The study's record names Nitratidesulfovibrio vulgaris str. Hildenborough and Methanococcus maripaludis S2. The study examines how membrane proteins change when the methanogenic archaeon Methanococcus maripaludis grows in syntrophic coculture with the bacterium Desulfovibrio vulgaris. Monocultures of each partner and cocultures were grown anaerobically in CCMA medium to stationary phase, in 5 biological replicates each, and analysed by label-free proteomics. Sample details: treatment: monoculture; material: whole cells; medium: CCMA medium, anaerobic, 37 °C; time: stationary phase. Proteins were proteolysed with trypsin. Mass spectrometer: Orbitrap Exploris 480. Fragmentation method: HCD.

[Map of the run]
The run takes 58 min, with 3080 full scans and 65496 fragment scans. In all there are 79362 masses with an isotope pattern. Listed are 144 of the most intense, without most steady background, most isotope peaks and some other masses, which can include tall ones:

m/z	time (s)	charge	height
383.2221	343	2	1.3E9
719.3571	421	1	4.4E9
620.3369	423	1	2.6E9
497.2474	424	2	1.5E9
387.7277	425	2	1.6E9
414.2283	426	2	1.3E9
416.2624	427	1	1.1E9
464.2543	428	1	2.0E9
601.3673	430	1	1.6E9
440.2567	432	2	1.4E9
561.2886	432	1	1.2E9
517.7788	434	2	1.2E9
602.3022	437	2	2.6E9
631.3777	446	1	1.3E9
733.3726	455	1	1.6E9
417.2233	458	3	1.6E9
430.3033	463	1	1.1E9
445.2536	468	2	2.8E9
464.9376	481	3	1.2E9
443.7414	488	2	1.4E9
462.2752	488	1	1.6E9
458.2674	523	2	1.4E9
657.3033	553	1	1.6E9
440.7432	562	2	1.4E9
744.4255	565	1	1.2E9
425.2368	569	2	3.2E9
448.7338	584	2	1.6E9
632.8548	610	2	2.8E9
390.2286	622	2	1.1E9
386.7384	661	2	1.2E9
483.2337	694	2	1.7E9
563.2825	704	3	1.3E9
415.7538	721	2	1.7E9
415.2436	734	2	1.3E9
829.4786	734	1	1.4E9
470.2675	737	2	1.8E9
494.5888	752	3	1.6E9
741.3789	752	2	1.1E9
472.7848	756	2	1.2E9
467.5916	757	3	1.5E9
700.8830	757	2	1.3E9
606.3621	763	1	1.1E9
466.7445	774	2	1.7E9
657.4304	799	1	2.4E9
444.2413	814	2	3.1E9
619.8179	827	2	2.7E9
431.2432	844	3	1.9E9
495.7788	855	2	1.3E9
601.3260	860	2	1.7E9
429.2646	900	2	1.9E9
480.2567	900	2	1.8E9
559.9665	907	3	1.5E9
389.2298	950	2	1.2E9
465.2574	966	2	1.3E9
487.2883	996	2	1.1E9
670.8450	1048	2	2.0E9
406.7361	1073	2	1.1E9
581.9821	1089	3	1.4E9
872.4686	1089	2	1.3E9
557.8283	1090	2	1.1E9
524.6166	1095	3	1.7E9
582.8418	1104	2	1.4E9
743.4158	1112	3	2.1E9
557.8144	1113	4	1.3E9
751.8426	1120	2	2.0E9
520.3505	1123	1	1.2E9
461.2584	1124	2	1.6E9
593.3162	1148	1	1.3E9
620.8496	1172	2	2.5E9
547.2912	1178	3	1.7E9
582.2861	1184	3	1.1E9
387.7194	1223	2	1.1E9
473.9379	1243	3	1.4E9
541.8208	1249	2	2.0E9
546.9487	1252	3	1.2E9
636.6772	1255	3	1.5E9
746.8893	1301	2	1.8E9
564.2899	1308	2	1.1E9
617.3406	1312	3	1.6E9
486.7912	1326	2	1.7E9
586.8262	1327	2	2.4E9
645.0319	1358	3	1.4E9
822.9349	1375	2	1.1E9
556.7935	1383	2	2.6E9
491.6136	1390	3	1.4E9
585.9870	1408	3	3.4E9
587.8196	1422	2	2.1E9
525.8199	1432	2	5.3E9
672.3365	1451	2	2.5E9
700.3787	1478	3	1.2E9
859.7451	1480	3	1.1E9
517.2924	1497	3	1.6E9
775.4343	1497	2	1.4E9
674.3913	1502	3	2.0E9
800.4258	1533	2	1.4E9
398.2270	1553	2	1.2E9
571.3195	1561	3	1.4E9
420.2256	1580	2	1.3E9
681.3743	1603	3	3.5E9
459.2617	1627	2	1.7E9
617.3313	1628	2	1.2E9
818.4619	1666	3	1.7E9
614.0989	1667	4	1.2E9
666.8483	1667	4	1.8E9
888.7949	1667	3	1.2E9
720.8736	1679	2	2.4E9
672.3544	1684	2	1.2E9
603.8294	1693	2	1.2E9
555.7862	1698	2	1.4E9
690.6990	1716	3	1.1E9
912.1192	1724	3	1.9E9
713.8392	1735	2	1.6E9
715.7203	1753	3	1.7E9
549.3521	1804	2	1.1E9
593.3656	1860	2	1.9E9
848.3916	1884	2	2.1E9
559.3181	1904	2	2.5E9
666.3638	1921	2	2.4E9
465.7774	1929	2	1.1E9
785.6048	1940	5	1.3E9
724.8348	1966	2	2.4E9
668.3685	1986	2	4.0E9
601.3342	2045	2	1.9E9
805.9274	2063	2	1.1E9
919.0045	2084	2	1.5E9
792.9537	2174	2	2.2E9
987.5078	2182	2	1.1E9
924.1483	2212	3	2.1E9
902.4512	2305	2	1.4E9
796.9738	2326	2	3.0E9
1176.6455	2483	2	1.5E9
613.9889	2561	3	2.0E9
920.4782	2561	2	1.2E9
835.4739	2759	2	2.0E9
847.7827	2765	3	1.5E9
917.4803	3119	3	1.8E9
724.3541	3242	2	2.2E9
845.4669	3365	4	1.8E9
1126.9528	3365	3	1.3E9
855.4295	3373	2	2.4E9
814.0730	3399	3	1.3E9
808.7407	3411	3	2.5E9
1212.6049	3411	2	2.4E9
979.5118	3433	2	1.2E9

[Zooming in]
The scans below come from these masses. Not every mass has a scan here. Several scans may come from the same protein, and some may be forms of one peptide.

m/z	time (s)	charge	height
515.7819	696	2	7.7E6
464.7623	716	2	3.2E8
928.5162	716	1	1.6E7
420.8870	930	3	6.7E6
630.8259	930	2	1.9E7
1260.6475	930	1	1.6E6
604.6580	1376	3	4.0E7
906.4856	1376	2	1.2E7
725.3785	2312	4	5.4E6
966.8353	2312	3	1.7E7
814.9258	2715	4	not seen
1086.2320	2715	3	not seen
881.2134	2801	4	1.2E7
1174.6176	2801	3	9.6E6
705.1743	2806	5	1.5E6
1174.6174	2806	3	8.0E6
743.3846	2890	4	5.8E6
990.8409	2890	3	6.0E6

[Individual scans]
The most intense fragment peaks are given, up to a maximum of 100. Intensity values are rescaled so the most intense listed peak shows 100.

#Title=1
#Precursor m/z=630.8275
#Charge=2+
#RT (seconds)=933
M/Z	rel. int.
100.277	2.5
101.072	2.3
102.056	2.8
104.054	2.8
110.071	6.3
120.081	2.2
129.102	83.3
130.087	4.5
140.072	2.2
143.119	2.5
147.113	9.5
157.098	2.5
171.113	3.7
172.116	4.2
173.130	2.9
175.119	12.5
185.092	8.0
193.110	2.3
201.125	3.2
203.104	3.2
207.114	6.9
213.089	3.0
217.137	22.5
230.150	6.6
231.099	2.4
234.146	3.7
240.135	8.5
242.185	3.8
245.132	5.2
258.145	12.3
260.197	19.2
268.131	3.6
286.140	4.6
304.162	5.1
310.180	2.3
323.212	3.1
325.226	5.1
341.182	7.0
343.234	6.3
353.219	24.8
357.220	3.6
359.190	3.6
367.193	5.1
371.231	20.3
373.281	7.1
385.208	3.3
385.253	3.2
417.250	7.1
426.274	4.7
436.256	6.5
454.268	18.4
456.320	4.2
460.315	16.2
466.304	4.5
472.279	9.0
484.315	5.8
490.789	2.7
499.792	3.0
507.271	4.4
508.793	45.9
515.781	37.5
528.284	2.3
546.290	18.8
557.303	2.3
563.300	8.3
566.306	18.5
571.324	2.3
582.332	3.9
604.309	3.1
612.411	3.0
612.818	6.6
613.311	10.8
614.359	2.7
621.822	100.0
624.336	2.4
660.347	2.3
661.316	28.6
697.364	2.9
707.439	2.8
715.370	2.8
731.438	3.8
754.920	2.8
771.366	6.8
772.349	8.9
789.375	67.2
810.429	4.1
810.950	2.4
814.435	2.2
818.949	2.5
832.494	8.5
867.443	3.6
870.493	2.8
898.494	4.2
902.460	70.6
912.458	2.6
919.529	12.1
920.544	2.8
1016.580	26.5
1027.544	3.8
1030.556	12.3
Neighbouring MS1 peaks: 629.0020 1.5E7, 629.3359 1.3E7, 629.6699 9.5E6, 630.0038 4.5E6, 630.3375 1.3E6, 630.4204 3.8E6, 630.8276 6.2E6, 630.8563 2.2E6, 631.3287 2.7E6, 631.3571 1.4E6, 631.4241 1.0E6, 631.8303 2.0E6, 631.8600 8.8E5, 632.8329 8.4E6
Ions assigned: y1 (175.119), y2 (304.162), y3 (417.250), y4 (546.290), y5 (661.316), y6 (789.375), y7 (902.460), y8 (1030.556), y8^2 (515.781), y9^2 (566.306), b2 (231.099), b3 (359.190), b4 (472.279), b6 (715.370), y4-18 (528.284), y6-18 (771.366), y6-17 (772.349), y8-17^2 (507.271), y9-18^2 (557.303), b2-18 (213.089), b3-18 (341.182), b4-18 (454.268), b5-18 (582.332), a1 (102.056), a2 (203.104), precursor-18^2 (621.822), TK internal (230.150), KL internal (242.185), TKL-18 internal (325.226), TKL internal (343.234), imm Q (101.072)
Top hit: ETKLQDEIER
Est. probability: 99%

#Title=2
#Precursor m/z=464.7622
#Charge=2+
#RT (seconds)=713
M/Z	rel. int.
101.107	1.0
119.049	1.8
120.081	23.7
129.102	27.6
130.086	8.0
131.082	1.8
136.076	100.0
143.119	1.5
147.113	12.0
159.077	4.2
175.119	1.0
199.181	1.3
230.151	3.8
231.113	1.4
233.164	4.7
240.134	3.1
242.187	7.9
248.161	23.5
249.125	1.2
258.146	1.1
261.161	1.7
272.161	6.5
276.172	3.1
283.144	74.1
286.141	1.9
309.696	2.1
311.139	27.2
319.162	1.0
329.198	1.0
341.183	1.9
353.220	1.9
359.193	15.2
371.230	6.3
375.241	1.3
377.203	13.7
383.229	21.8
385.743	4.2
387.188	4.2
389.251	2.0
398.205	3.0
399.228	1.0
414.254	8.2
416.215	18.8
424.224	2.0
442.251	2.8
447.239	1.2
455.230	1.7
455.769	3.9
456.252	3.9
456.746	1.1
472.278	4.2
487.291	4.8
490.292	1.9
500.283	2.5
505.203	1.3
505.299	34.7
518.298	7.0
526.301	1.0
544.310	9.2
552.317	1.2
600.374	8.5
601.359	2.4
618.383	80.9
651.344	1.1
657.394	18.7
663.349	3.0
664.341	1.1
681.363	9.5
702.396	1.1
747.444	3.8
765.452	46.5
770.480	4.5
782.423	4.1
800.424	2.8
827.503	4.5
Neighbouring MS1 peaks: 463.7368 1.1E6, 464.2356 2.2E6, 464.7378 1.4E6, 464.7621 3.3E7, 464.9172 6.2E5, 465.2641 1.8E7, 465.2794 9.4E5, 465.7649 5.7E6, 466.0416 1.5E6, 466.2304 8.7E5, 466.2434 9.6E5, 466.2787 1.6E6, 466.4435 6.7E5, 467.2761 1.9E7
Ions assigned: y1 (147.113), y2 (248.161), y3 (377.203), y4 (505.299), y5 (618.383), y5^2 (309.696), y6 (765.452), y6^2 (383.229), b2 (311.139), b3 (424.224), b4 (552.317), b5 (681.363), b5^2 (341.183), y1-18 (129.102), y1-17 (130.086), y2-18 (230.151), y3-18 (359.193), y4-18 (487.291), y5-18 (600.374), y5-17 (601.359), y6-18 (747.444), b5-18 (663.349), b5-17 (664.341), a2 (283.144), precursor-17^2 (456.252), FI-28 internal (233.164), KE-18 internal (240.134), IK internal (242.187), KE internal (258.146), FI internal (261.161), IKE-18 internal (353.220), IKE internal (371.230), IKET internal (472.278), FIKE internal (518.298), imm K (101.107), imm F (120.081), imm Y (136.076)
Top hit: YFIKETK
Est. probability: 99%

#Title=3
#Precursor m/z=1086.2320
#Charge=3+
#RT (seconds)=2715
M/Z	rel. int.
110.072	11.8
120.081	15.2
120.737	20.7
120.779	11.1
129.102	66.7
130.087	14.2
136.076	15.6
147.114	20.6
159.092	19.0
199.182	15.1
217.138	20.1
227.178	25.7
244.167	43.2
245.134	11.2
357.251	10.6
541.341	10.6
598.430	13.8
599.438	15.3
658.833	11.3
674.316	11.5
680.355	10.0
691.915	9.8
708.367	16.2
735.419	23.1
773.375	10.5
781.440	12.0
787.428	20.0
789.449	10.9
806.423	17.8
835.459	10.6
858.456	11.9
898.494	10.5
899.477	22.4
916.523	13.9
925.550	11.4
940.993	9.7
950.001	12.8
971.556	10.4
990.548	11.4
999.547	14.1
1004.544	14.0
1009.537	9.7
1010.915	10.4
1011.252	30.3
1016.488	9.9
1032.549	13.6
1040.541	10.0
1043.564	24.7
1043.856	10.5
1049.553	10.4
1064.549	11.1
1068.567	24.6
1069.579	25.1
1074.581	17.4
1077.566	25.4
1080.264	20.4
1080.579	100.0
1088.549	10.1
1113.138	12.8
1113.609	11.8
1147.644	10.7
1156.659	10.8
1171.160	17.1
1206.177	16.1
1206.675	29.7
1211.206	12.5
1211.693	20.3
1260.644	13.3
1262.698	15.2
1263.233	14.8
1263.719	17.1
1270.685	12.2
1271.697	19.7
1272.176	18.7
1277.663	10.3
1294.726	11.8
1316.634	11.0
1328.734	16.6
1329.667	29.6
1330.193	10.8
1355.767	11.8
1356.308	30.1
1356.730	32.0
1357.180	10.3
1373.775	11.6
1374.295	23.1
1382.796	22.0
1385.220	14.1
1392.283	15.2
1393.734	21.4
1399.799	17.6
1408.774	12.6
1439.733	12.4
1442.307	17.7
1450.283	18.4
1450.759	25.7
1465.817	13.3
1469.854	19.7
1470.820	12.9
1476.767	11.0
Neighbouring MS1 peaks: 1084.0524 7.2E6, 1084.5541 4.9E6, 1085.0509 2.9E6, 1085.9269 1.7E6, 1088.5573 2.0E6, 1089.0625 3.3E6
Ions assigned: y1 (147.114), y4^2 (217.138), y7 (789.449), y9 (1032.549), y11 (1260.644), y12^2 (680.355), y26^3 (1009.537), b14^2 (835.459), b25^2 (1476.767), y1-18 (129.102), y1-17 (130.087), y19-17^2 (1077.566), b16-17^2 (940.993), precursor-17^3 (1080.579)
Top hit: ETKLQDEIERILSNIDVNNNEELNKASK
Est. probability: 60%

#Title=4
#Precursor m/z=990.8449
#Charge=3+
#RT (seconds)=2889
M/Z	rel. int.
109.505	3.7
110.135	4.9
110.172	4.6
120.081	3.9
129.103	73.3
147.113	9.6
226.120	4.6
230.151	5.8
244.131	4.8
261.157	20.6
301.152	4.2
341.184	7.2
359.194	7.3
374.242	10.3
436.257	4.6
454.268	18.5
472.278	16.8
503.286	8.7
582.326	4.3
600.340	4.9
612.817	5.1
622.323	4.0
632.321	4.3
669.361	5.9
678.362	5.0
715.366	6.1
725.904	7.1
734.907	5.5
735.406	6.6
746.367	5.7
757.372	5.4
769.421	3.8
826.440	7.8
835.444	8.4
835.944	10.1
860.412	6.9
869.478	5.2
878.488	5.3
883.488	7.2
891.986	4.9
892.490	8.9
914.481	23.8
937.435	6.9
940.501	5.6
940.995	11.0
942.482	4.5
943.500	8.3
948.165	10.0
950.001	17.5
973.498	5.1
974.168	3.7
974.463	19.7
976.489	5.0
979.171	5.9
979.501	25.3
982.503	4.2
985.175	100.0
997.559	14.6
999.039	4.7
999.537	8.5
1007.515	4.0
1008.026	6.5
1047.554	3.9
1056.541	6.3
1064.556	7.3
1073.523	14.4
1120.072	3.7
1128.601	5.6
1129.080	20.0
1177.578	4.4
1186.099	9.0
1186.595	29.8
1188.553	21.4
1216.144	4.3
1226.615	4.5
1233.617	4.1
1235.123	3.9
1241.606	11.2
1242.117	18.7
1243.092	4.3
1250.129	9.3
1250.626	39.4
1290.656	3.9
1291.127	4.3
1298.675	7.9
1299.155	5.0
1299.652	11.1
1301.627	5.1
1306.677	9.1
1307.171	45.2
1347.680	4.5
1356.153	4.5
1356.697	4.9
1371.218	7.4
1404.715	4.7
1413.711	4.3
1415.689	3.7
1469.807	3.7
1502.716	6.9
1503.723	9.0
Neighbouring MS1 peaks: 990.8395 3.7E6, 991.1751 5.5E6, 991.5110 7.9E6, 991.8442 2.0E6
Against scan 1, the neutral mass is about 1709.87 Da heavier. Recurring here: scan 1's b3, b4 and b6.
Ions assigned: y1 (147.113), y2 (261.157), y3 (374.242), y4 (503.286), y5 (632.321), y6 (746.367), y7 (860.412), y8 (974.463), y9 (1073.523), y10 (1188.553), y11 (1301.627), y12 (1415.689), y13 (1502.716), y17^2 (1007.515), y20^2 (1186.099), y21^2 (1250.129), y22^2 (1306.677), b3 (359.194), b4 (472.278), b5 (600.340), b6 (715.366), b11^2 (678.362), b12^2 (734.907), b14^2 (835.444), b15^2 (891.986), b17^2 (999.039), b22^2 (1299.155), y1-18 (129.103), y2-17 (244.131), y19-17^2 (1120.072), y20-17^2 (1177.578), y21-17^2 (1241.606), b3-18 (341.184), b4-18 (454.268), b5-18 (582.326), b10-18^2 (612.817), b11-18^2 (669.361), b12-18^2 (725.904), b13-18^2 (769.421), b14-18^2 (826.440), b16-18^2 (940.501), b16-17^2 (940.995), b18-17^2 (1047.554), precursor-17^3 (985.175), TK internal (230.151), b12^2 13C (735.406), b14^2 13C (835.944), b15^2 13C (892.490), b17^2 13C (999.537), y21-17^2 13C (1242.117), b22^2 13C (1299.652), y13 13C (1503.723)
Top hit: ETKLQDEIERILSNIDVNNNEELNK
Est. probability: 99%

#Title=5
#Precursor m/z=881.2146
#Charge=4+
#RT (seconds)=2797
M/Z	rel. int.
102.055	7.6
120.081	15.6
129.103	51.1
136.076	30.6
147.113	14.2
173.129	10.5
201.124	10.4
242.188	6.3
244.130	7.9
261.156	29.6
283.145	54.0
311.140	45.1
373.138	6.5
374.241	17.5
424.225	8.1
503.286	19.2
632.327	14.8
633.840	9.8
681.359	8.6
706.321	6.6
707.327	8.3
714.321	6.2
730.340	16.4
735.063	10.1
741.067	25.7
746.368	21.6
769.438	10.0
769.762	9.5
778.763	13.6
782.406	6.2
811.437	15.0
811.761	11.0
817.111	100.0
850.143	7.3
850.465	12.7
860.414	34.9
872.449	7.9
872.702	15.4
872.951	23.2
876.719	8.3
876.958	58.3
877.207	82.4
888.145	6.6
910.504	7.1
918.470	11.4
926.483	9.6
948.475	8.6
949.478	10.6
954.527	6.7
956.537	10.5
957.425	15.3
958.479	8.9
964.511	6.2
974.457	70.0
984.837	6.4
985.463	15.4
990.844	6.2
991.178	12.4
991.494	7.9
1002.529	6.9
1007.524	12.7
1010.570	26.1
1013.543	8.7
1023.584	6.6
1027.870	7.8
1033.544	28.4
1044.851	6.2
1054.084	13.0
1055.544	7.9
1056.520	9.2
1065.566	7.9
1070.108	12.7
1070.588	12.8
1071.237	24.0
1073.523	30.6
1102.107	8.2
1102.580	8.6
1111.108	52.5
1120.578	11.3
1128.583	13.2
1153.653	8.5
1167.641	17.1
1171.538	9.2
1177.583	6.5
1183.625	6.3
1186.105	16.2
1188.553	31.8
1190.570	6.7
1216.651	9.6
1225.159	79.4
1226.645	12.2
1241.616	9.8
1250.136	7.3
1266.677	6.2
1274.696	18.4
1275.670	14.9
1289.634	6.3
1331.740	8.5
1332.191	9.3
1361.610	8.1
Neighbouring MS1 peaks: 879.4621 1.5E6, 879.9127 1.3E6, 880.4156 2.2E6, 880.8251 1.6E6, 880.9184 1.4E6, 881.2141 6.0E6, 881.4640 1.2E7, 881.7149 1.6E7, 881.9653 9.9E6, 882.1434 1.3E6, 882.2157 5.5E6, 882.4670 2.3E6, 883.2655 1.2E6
Compared with scan 4, the neutral mass is about 551.32 Da heavier. Recurring here: that scan's y6, y7, y8, y9, y10, y17^2, y20^2 and y21^2. Moved by the same mass, divided by the ion's charge: that scan's b3 to 910.504 (b7 here), b4 to 1023.584 (b8 here), b6 to 1266.677 (b10 here), b12^2 to 1010.570 (b16^2 here), b14^2 to 1111.108 (b18^2 here).
Ions assigned: y1 (147.113), y2 (261.156), y3 (374.241), y4 (503.286), y5 (632.327), y6 (746.368), y7 (860.414), y8 (974.457), y9 (1073.523), y10 (1188.553), y17^2 (1007.524), y19^2 (1128.583), y20^2 (1186.105), y21^2 (1250.136), y25^3 (990.844), y26^3 (1033.544), y27^3 (1071.237), b2 (311.140), b3 (424.225), b5 (681.359), b6 (782.406), b7 (910.504), b8 (1023.584), b10 (1266.677), b10^2 (633.840), b16^2 (1010.570), b17^2 (1054.084), b18^2 (1111.108), b18^3 (741.067), b19^2 (1167.641), b19^3 (778.763), b20^2 (1225.159), b20^3 (817.111), b21^2 (1274.696), b21^3 (850.143), b22^3 (888.145), y1-18 (129.103), y2-17 (244.130), y8-17 (957.425), y10-17 (1171.538), y18-17^2 (1055.544), y20-17^2 (1177.583), y21-17^2 (1241.616), b18-18^2 (1102.107), b18-17^2 (1102.580), b20-17^2 (1216.651), a2 (283.145), precursor-18^4 (876.719), precursor-17^4 (876.958), LS-28 internal (173.129), LS internal (201.124), IK internal (242.188), QDE internal (373.138), imm E (102.055), imm F (120.081), imm Y (136.076), precursor-17^4 13C (877.207), y25^3 13C (991.178)
Top hit: YFIKETKLQDEIERILSNIDVNNNEELNK
Est. probability: 99%

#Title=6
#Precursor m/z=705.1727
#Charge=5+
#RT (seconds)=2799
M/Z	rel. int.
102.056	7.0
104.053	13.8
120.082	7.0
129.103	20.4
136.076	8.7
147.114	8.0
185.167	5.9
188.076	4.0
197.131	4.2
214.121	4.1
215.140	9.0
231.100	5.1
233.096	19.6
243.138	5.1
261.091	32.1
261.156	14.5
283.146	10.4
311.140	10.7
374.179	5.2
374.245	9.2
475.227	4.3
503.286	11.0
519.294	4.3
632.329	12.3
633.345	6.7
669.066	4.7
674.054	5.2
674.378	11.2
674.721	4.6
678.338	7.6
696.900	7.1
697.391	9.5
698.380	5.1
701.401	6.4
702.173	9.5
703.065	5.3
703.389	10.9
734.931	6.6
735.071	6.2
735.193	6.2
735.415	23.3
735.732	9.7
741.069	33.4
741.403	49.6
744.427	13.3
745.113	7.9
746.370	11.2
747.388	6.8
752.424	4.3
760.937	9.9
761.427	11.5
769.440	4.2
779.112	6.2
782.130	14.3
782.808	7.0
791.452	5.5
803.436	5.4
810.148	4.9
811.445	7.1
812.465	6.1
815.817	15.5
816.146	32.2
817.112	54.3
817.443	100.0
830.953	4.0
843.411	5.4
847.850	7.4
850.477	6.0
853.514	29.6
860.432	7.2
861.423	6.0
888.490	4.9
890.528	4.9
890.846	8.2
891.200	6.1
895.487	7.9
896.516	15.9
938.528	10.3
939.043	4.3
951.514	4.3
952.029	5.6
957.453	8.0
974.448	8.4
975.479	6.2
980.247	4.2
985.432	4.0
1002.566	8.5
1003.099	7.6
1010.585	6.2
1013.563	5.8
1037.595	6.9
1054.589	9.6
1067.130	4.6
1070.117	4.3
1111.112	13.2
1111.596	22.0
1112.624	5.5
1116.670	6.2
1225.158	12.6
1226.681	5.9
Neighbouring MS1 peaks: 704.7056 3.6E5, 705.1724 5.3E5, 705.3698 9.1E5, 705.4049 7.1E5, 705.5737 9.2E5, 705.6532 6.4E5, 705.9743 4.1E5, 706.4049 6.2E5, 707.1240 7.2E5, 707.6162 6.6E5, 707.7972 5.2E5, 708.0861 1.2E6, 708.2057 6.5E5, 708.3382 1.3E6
Same neutral mass as scan 5, in a different charge state and at about the same time. The peaks in common include that scan's y1, y2, y3, y4, y5, y6, y7 and y8.
Ions assigned: y1 (147.114), y2 (261.156), y3 (374.245), y4 (503.286), y5 (632.329), y6 (746.370), y7 (860.432), y8 (974.448), b2 (311.140), b11^2 (698.380), b16^2 (1010.585), b16^3 (674.054), b17^3 (703.065), b18^2 (1111.112), b18^3 (741.069), b20^2 (1225.158), b20^3 (817.112), y1-18 (129.103), y4-18^2 (243.138), y8-17 (957.453), b14-18^2 (888.490), a2 (283.146), imm E (102.056), imm F (120.082), imm Y (136.076), b18^3 13C (741.403), b20^3 13C (817.443)
Top hit: YFIKETKLQDEIERILSNIDVNNNEELNK
Est. probability: 90%

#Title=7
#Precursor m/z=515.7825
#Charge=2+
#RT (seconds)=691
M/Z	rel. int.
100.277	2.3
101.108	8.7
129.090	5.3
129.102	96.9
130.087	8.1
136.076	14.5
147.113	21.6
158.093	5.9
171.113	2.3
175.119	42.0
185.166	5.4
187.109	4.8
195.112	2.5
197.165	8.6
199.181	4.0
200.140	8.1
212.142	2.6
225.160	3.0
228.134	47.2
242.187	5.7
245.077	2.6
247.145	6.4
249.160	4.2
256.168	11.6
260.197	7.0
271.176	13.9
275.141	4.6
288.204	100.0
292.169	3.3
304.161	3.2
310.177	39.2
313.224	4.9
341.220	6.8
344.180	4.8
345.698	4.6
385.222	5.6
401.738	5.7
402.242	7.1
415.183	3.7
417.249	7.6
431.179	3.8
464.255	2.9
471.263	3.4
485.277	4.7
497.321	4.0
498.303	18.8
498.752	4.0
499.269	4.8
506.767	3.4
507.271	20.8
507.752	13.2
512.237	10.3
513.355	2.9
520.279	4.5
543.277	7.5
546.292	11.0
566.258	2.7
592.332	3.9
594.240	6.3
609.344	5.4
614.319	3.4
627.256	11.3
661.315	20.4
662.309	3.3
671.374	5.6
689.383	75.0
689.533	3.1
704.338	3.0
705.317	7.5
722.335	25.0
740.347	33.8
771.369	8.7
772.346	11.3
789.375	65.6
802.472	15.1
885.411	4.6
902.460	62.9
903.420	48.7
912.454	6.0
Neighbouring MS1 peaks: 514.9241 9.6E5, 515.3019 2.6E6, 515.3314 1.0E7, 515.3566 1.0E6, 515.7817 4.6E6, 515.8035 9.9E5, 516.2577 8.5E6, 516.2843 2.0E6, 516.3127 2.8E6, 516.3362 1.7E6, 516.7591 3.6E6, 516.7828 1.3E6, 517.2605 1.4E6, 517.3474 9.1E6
Against scan 1, the neutral mass is about 230.09 Da lighter. Shared peaks include that scan's y1, y2, y3, y4, y5, y6 and y7. Shifted by that mass: scan 1's b4 to 242.187 (b2 here), b6 to 485.277 (b4 here).
Ions assigned: y1 (175.119), y2 (304.161), y3 (417.249), y4 (546.292), y5 (661.315), y6 (789.375), y7 (902.460), b2 (242.187), b4 (485.277), b5 (614.319), y1-17 (158.093), y6-18 (771.369), y6-17 (772.346), b2-17 (225.160), a1 (101.108), precursor-18^2 (506.767), precursor-17^2 (507.271)
Top hit: KLQDEIER
Est. probability: 99%

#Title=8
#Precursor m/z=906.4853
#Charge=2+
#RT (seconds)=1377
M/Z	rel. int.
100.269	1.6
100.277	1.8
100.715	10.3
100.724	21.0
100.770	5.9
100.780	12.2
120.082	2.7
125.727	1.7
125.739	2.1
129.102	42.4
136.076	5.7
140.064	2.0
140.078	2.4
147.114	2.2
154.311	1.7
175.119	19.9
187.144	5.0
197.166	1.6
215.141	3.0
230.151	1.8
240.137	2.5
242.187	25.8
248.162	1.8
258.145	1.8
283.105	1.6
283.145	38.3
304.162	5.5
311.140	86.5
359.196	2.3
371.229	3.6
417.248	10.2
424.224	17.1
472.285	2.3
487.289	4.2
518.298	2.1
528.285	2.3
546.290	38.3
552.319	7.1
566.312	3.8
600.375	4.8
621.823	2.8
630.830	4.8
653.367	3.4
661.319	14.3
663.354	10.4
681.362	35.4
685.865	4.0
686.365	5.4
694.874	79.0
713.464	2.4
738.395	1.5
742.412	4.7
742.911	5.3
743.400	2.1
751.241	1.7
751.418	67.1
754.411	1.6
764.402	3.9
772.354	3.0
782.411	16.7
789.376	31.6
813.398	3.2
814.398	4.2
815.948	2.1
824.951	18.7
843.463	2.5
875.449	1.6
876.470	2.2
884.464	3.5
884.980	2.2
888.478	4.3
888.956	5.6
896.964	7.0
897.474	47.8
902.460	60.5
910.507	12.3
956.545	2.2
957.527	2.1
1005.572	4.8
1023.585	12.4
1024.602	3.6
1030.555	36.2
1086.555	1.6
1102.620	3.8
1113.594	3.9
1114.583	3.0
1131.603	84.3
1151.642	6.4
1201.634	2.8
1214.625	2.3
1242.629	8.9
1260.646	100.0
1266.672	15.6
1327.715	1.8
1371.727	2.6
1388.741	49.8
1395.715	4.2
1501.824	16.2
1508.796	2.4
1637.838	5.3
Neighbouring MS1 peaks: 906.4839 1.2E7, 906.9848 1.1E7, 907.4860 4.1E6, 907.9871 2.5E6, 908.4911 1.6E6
Relative to scan 1, the neutral mass is about 551.32 Da heavier. Shared peaks include that scan's y1, y2, y3, y4, y5, y6, y7 and y8. Moved by the same mass: scan 1's b2 to 782.411 (b6 here), b3 to 910.507 (b7 here), b4 to 1023.585 (b8 here), b6 to 1266.672 (b10 here).
Ions assigned: y1 (175.119), y2 (304.162), y3 (417.248), y4 (546.290), y5 (661.319), y6 (789.376), y7 (902.460), y8 (1030.555), y9 (1131.603), y10 (1260.646), y10^2 (630.830), y11 (1388.741), y11^2 (694.874), y12 (1501.824), y12^2 (751.418), y13^2 (824.951), b2 (311.140), b3 (424.224), b4 (552.319), b5 (681.362), b6 (782.411), b7 (910.507), b8 (1023.585), b9 (1151.642), b10 (1266.672), b11 (1395.715), b12 (1508.796), b13 (1637.838), y6-17 (772.354), y9-18 (1113.594), y9-17 (1114.583), y10-18 (1242.629), y10-18^2 (621.823), y11-17 (1371.727), y11-18^2 (685.865), y11-17^2 (686.365), y12-18^2 (742.412), y13-18^2 (815.948), b5-18 (663.354), b6-18 (764.402), b8-18 (1005.572), a2 (283.145), a5 (653.367), a6 (754.411), precursor-18^2 (897.474), TK internal (230.151), KE-18 internal (240.137), IK internal (242.187), KE internal (258.145), KET internal (359.196), IKE internal (371.229), KETK internal (487.289), FIKE internal (518.298), imm F (120.082), imm Y (136.076), y12-18^2 13C (742.911)
Top hit: YFIKETKLQDEIER
Est. probability: 99%

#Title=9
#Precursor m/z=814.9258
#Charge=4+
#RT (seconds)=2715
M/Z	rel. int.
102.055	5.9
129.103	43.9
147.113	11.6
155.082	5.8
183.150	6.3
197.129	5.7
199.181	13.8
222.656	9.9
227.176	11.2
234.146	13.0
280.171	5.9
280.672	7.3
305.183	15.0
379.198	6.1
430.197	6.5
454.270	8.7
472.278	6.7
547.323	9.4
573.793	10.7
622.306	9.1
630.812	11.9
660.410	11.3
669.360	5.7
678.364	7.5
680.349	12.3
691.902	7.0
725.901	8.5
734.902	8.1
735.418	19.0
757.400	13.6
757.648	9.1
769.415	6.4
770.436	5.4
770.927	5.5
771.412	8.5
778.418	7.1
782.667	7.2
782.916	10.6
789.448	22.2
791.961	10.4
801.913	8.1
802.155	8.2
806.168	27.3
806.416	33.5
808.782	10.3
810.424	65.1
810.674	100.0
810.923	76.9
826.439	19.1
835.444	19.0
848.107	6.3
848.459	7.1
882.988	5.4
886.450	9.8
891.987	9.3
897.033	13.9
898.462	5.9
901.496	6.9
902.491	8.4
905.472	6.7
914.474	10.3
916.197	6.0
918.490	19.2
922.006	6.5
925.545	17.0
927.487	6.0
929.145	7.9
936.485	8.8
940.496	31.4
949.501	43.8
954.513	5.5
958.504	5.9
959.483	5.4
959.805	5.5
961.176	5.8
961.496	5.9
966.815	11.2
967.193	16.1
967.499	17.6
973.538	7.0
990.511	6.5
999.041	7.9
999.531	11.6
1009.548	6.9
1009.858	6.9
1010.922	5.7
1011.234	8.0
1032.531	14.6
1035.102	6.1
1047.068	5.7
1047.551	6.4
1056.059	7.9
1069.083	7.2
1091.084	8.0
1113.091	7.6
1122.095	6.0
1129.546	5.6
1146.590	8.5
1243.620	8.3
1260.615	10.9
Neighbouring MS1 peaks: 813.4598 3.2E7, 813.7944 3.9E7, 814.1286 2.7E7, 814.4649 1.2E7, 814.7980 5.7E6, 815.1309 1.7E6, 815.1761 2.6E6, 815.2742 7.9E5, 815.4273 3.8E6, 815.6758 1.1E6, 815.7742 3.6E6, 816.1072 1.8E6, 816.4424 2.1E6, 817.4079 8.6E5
Against scan 4, this peptide measures about 286.16 Da heavier. Shared peaks include scan 4's b4, b11^2, b12^2, b14^2, b15^2, b17^2 and y1. Shifted by that mass: that scan's y2 to 547.323 (y5 here), y3 to 660.410 (y6 here), y4 to 789.448 (y7 here), y5 to 918.490 (y8 here), y6 to 1032.531 (y9 here).
Ions assigned: y1 (147.113), y2 (234.146), y3 (305.183), y5 (547.323), y6 (660.410), y7 (789.448), y8 (918.490), y9 (1032.531), y10 (1146.590), y10^2 (573.793), y11 (1260.615), y11^2 (630.812), y12^2 (680.349), y22^3 (848.107), y23^3 (886.450), y24^3 (929.145), y25^3 (966.815), y26^3 (1009.548), y26^4 (757.400), y27^4 (782.667), b4 (472.278), b11^2 (678.364), b12^2 (734.902), b13^2 (778.418), b14^2 (835.444), b15^2 (891.987), b16^2 (949.501), b17^2 (999.041), b18^2 (1056.059), b19^2 (1113.091), y1-18 (129.103), y10-17 (1129.546), y11-17^2 (622.306), b4-18 (454.270), b11-18^2 (669.360), b12-18^2 (725.901), b13-18^2 (769.415), b14-18^2 (826.439), b15-18^2 (882.988), b16-18^2 (940.496), b17-17^2 (990.511), b18-18^2 (1047.068), b18-17^2 (1047.551), a1 (102.055), precursor-18^4 (810.424), precursor-17^4 (810.674), IL-28 internal (199.181), IL internal (227.176), SNID internal (430.197), y26^4 13C (757.648), y27^4 13C (782.916), precursor-17^4 13C (810.923)
Top hit: ETKLQDEIERILSNIDVNNNEELNKASK
Est. probability: 99%

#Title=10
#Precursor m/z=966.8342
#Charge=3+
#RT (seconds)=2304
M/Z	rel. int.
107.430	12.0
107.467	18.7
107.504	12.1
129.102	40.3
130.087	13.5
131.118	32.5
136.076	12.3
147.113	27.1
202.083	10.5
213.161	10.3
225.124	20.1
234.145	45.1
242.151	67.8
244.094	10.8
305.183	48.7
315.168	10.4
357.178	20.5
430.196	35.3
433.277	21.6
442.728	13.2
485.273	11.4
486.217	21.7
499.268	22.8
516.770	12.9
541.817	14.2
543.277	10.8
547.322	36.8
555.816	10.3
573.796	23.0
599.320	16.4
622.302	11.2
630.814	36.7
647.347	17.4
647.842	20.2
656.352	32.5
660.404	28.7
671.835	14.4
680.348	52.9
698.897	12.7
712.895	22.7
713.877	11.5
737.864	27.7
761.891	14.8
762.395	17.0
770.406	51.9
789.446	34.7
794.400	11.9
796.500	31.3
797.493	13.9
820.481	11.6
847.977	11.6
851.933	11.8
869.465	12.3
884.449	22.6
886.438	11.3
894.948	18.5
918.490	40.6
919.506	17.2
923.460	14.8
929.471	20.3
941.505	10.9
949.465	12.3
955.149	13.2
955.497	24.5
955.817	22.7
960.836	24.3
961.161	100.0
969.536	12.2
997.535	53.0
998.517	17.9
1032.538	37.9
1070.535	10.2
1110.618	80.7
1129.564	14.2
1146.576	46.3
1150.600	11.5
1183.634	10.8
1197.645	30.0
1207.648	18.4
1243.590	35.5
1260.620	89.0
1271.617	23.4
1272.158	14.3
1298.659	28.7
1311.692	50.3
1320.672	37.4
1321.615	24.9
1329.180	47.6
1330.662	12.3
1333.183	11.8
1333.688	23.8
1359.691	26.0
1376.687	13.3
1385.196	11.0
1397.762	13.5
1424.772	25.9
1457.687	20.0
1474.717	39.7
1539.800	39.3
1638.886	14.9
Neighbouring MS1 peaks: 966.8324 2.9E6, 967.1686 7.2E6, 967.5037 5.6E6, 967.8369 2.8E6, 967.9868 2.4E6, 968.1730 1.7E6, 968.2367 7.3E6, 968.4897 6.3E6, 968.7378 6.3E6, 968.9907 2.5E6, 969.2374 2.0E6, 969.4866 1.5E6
Compared with scan 9, the neutral mass is about 358.19 Da lighter. The peaks in common include that scan's y7, y8, y9, y10, y10^2, y11, y11^2 and y12^2. Shifted by that mass, divided by the ion's charge: scan 9's b11^2 to 499.268 (b8^2 here), b12^2 to 555.816 (b9^2 here), b14^2 to 656.352 (b11^2 here), b15^2 to 712.895 (b12^2 here), b16^2 to 770.406 (b13^2 here).
Ions assigned: y1 (147.113), y2 (234.145), y3 (305.183), y4 (433.277), y5 (547.322), y6 (660.404), y7 (789.446), y8 (918.490), y9 (1032.538), y9^2 (516.770), y10 (1146.576), y10^2 (573.796), y11 (1260.620), y11^2 (630.814), y12 (1359.691), y12^2 (680.348), y13 (1474.717), y13^2 (737.864), y14^2 (794.400), y16^2 (894.948), y20^2 (1150.600), y23^2 (1329.180), b2 (242.151), b3 (357.178), b4 (486.217), b7 (884.449), b7^2 (442.728), b8 (997.535), b8^2 (499.268), b9 (1110.618), b9^2 (555.816), b10 (1197.645), b11 (1311.692), b11^2 (656.352), b12 (1424.772), b12^2 (712.895), b13 (1539.800), b13^2 (770.406), b14 (1638.886), b23^2 (1333.183), b24^2 (1376.687), y1-18 (129.102), y1-17 (130.087), y11-17 (1243.590), y11-17^2 (622.302), y12-17^2 (671.835), y13-17 (1457.687), y23-17^2 (1320.672), b2-17 (225.124), b11-18^2 (647.347), b11-17^2 (647.842), b13-17^2 (761.891), a8 (969.536), precursor-18^3 (960.836), precursor-17^3 (961.161), SN internal (202.083), QD internal (244.094), LSN internal (315.168), SNID internal (430.196), ELNK internal (485.273), b13-17^2 13C (762.395), b23^2 13C (1333.688)
Top hit: LQDEIERILSNIDVNNNEELNKASK
Est. probability: 99%

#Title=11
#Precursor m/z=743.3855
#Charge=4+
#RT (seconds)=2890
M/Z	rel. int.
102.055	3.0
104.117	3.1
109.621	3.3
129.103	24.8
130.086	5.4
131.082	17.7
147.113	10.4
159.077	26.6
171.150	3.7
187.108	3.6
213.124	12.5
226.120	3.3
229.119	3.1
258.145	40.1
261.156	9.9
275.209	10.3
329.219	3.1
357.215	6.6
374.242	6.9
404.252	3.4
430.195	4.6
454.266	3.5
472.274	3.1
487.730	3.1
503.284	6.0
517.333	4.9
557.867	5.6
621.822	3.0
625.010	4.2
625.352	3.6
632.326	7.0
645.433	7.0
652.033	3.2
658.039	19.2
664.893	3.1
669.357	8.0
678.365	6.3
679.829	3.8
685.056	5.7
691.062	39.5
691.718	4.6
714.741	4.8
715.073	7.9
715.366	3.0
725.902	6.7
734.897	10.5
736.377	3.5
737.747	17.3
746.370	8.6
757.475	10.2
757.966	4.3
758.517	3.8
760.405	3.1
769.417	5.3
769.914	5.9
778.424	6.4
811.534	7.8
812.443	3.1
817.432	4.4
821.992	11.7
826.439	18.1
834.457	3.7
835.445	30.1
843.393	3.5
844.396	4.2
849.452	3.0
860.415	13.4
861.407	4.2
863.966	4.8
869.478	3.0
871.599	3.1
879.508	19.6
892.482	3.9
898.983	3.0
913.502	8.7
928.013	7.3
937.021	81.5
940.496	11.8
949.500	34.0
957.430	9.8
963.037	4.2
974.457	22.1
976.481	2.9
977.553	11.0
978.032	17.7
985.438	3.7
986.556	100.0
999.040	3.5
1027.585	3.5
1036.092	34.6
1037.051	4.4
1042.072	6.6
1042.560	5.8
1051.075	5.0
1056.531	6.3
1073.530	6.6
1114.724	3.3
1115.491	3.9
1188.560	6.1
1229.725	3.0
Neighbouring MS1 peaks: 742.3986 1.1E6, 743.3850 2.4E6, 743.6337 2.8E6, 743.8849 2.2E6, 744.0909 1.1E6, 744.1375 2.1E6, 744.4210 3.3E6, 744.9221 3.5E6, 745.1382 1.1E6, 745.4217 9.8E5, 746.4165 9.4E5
Same neutral mass as scan 4, at another charge and at about the same time. Recurring here: scan 4's y3, y4, y5, y6, y7, y8, y9 and y10.
Ions assigned: y1 (147.113), y2 (261.156), y2^2 (131.082), y3 (374.242), y4 (503.284), y5 (632.326), y6 (746.370), y7 (860.415), y8 (974.457), y8^2 (487.730), y9 (1073.530), y10 (1188.560), b4 (472.274), b6 (715.366), b10^2 (621.822), b11^2 (678.365), b13^2 (778.424), b14^2 (835.445), b16^2 (949.500), b17^2 (999.040), y1-18 (129.103), y1-17 (130.086), y3-17 (357.215), y7-17 (843.393), y8-17 (957.430), b4-18 (454.266), b11-18^2 (669.357), b12-18^2 (725.902), b13-18^2 (769.417), b13-17^2 (769.914), b14-18^2 (826.439), b16-18^2 (940.496), a1 (102.055), SNID internal (430.195)
Top hit: ETKLQDEIERILSNIDVNNNEELNK
Est. probability: 99%

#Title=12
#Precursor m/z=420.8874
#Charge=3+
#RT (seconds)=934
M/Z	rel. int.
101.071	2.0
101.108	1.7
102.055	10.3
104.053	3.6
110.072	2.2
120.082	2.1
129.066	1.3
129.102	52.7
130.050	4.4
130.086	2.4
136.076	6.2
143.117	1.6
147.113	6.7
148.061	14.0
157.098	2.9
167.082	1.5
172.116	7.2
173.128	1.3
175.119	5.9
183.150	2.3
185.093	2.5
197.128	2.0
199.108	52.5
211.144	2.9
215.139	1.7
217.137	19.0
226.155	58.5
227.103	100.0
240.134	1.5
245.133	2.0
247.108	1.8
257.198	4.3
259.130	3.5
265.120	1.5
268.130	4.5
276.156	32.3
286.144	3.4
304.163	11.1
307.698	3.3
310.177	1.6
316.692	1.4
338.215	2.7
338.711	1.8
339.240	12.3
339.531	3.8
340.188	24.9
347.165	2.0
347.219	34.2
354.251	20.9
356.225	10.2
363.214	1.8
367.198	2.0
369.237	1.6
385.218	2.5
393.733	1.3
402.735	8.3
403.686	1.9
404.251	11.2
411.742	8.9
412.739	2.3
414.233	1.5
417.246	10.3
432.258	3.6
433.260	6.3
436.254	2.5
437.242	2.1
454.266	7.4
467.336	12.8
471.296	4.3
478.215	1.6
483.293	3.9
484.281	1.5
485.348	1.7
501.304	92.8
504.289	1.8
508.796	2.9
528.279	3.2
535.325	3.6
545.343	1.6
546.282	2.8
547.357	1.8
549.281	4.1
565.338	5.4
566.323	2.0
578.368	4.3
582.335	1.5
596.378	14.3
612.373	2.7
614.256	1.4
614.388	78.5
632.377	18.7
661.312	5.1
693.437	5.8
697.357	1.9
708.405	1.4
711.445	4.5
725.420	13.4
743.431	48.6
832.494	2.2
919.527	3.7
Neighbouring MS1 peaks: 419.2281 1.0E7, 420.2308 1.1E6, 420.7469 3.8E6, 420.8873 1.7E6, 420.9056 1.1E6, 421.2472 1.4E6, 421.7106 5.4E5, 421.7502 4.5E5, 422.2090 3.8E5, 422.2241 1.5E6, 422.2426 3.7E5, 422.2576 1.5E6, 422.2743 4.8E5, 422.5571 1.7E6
Same neutral mass as scan 1, in a different charge state and at about the same time. Recurring here: that scan's y1, y2, y3, y4 and y5.
Ions assigned: y1 (175.119), y2 (304.163), y3 (417.246), y4 (546.282), y5 (661.312), y4-18 (528.279), b4-18 (454.266), b6-18 (697.357), a1 (102.055), imm Q (101.071), imm K (101.108)
Top hit: ETKLQDEIER
Est. probability: 90%
Probably co-isolated: MIPSTVPPKYK [z=3] - y1 (147.113), b2 (245.133), y2 (310.177), y4 (535.325), y5 (632.377), y7 (832.494), y8 (919.527)

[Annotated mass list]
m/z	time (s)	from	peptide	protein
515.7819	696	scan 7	KLQDEIER	ppsA
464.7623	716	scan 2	YFIKETK	ppsA
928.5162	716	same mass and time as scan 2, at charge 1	YFIKETK	ppsA
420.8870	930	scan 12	ETKLQDEIER	ppsA
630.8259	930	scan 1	ETKLQDEIER	ppsA
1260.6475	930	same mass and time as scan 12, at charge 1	ETKLQDEIER	ppsA
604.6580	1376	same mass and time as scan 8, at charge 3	YFIKETKLQDEIER	ppsA
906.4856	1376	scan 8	YFIKETKLQDEIER	ppsA
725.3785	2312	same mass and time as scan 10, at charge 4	LQDEIERILSNIDVNNNEELNKASK	ppsA
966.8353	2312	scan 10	LQDEIERILSNIDVNNNEELNKASK	ppsA
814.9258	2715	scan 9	ETKLQDEIERILSNIDVNNNEELNKASK	ppsA
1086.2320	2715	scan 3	ETKLQDEIERILSNIDVNNNEELNKASK (uncertain)	ppsA, if the peptide is right
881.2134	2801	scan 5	YFIKETKLQDEIERILSNIDVNNNEELNK	ppsA
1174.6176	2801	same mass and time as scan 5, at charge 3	YFIKETKLQDEIERILSNIDVNNNEELNK	ppsA
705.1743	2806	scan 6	YFIKETKLQDEIERILSNIDVNNNEELNK	ppsA
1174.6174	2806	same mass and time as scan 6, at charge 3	YFIKETKLQDEIERILSNIDVNNNEELNK	ppsA
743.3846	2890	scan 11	ETKLQDEIERILSNIDVNNNEELNK	ppsA
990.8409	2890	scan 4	ETKLQDEIERILSNIDVNNNEELNK	ppsA

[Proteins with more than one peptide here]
- Scans 1, 2, 4, 5, 6, 7, 8, 9, 10, 11 and 12: 8 peptides of Phosphoenolpyruvate synthase (ppsA, Q6LY97). These scans cover residues 48-79 of its 758 residues. Scan 3 may belong here too.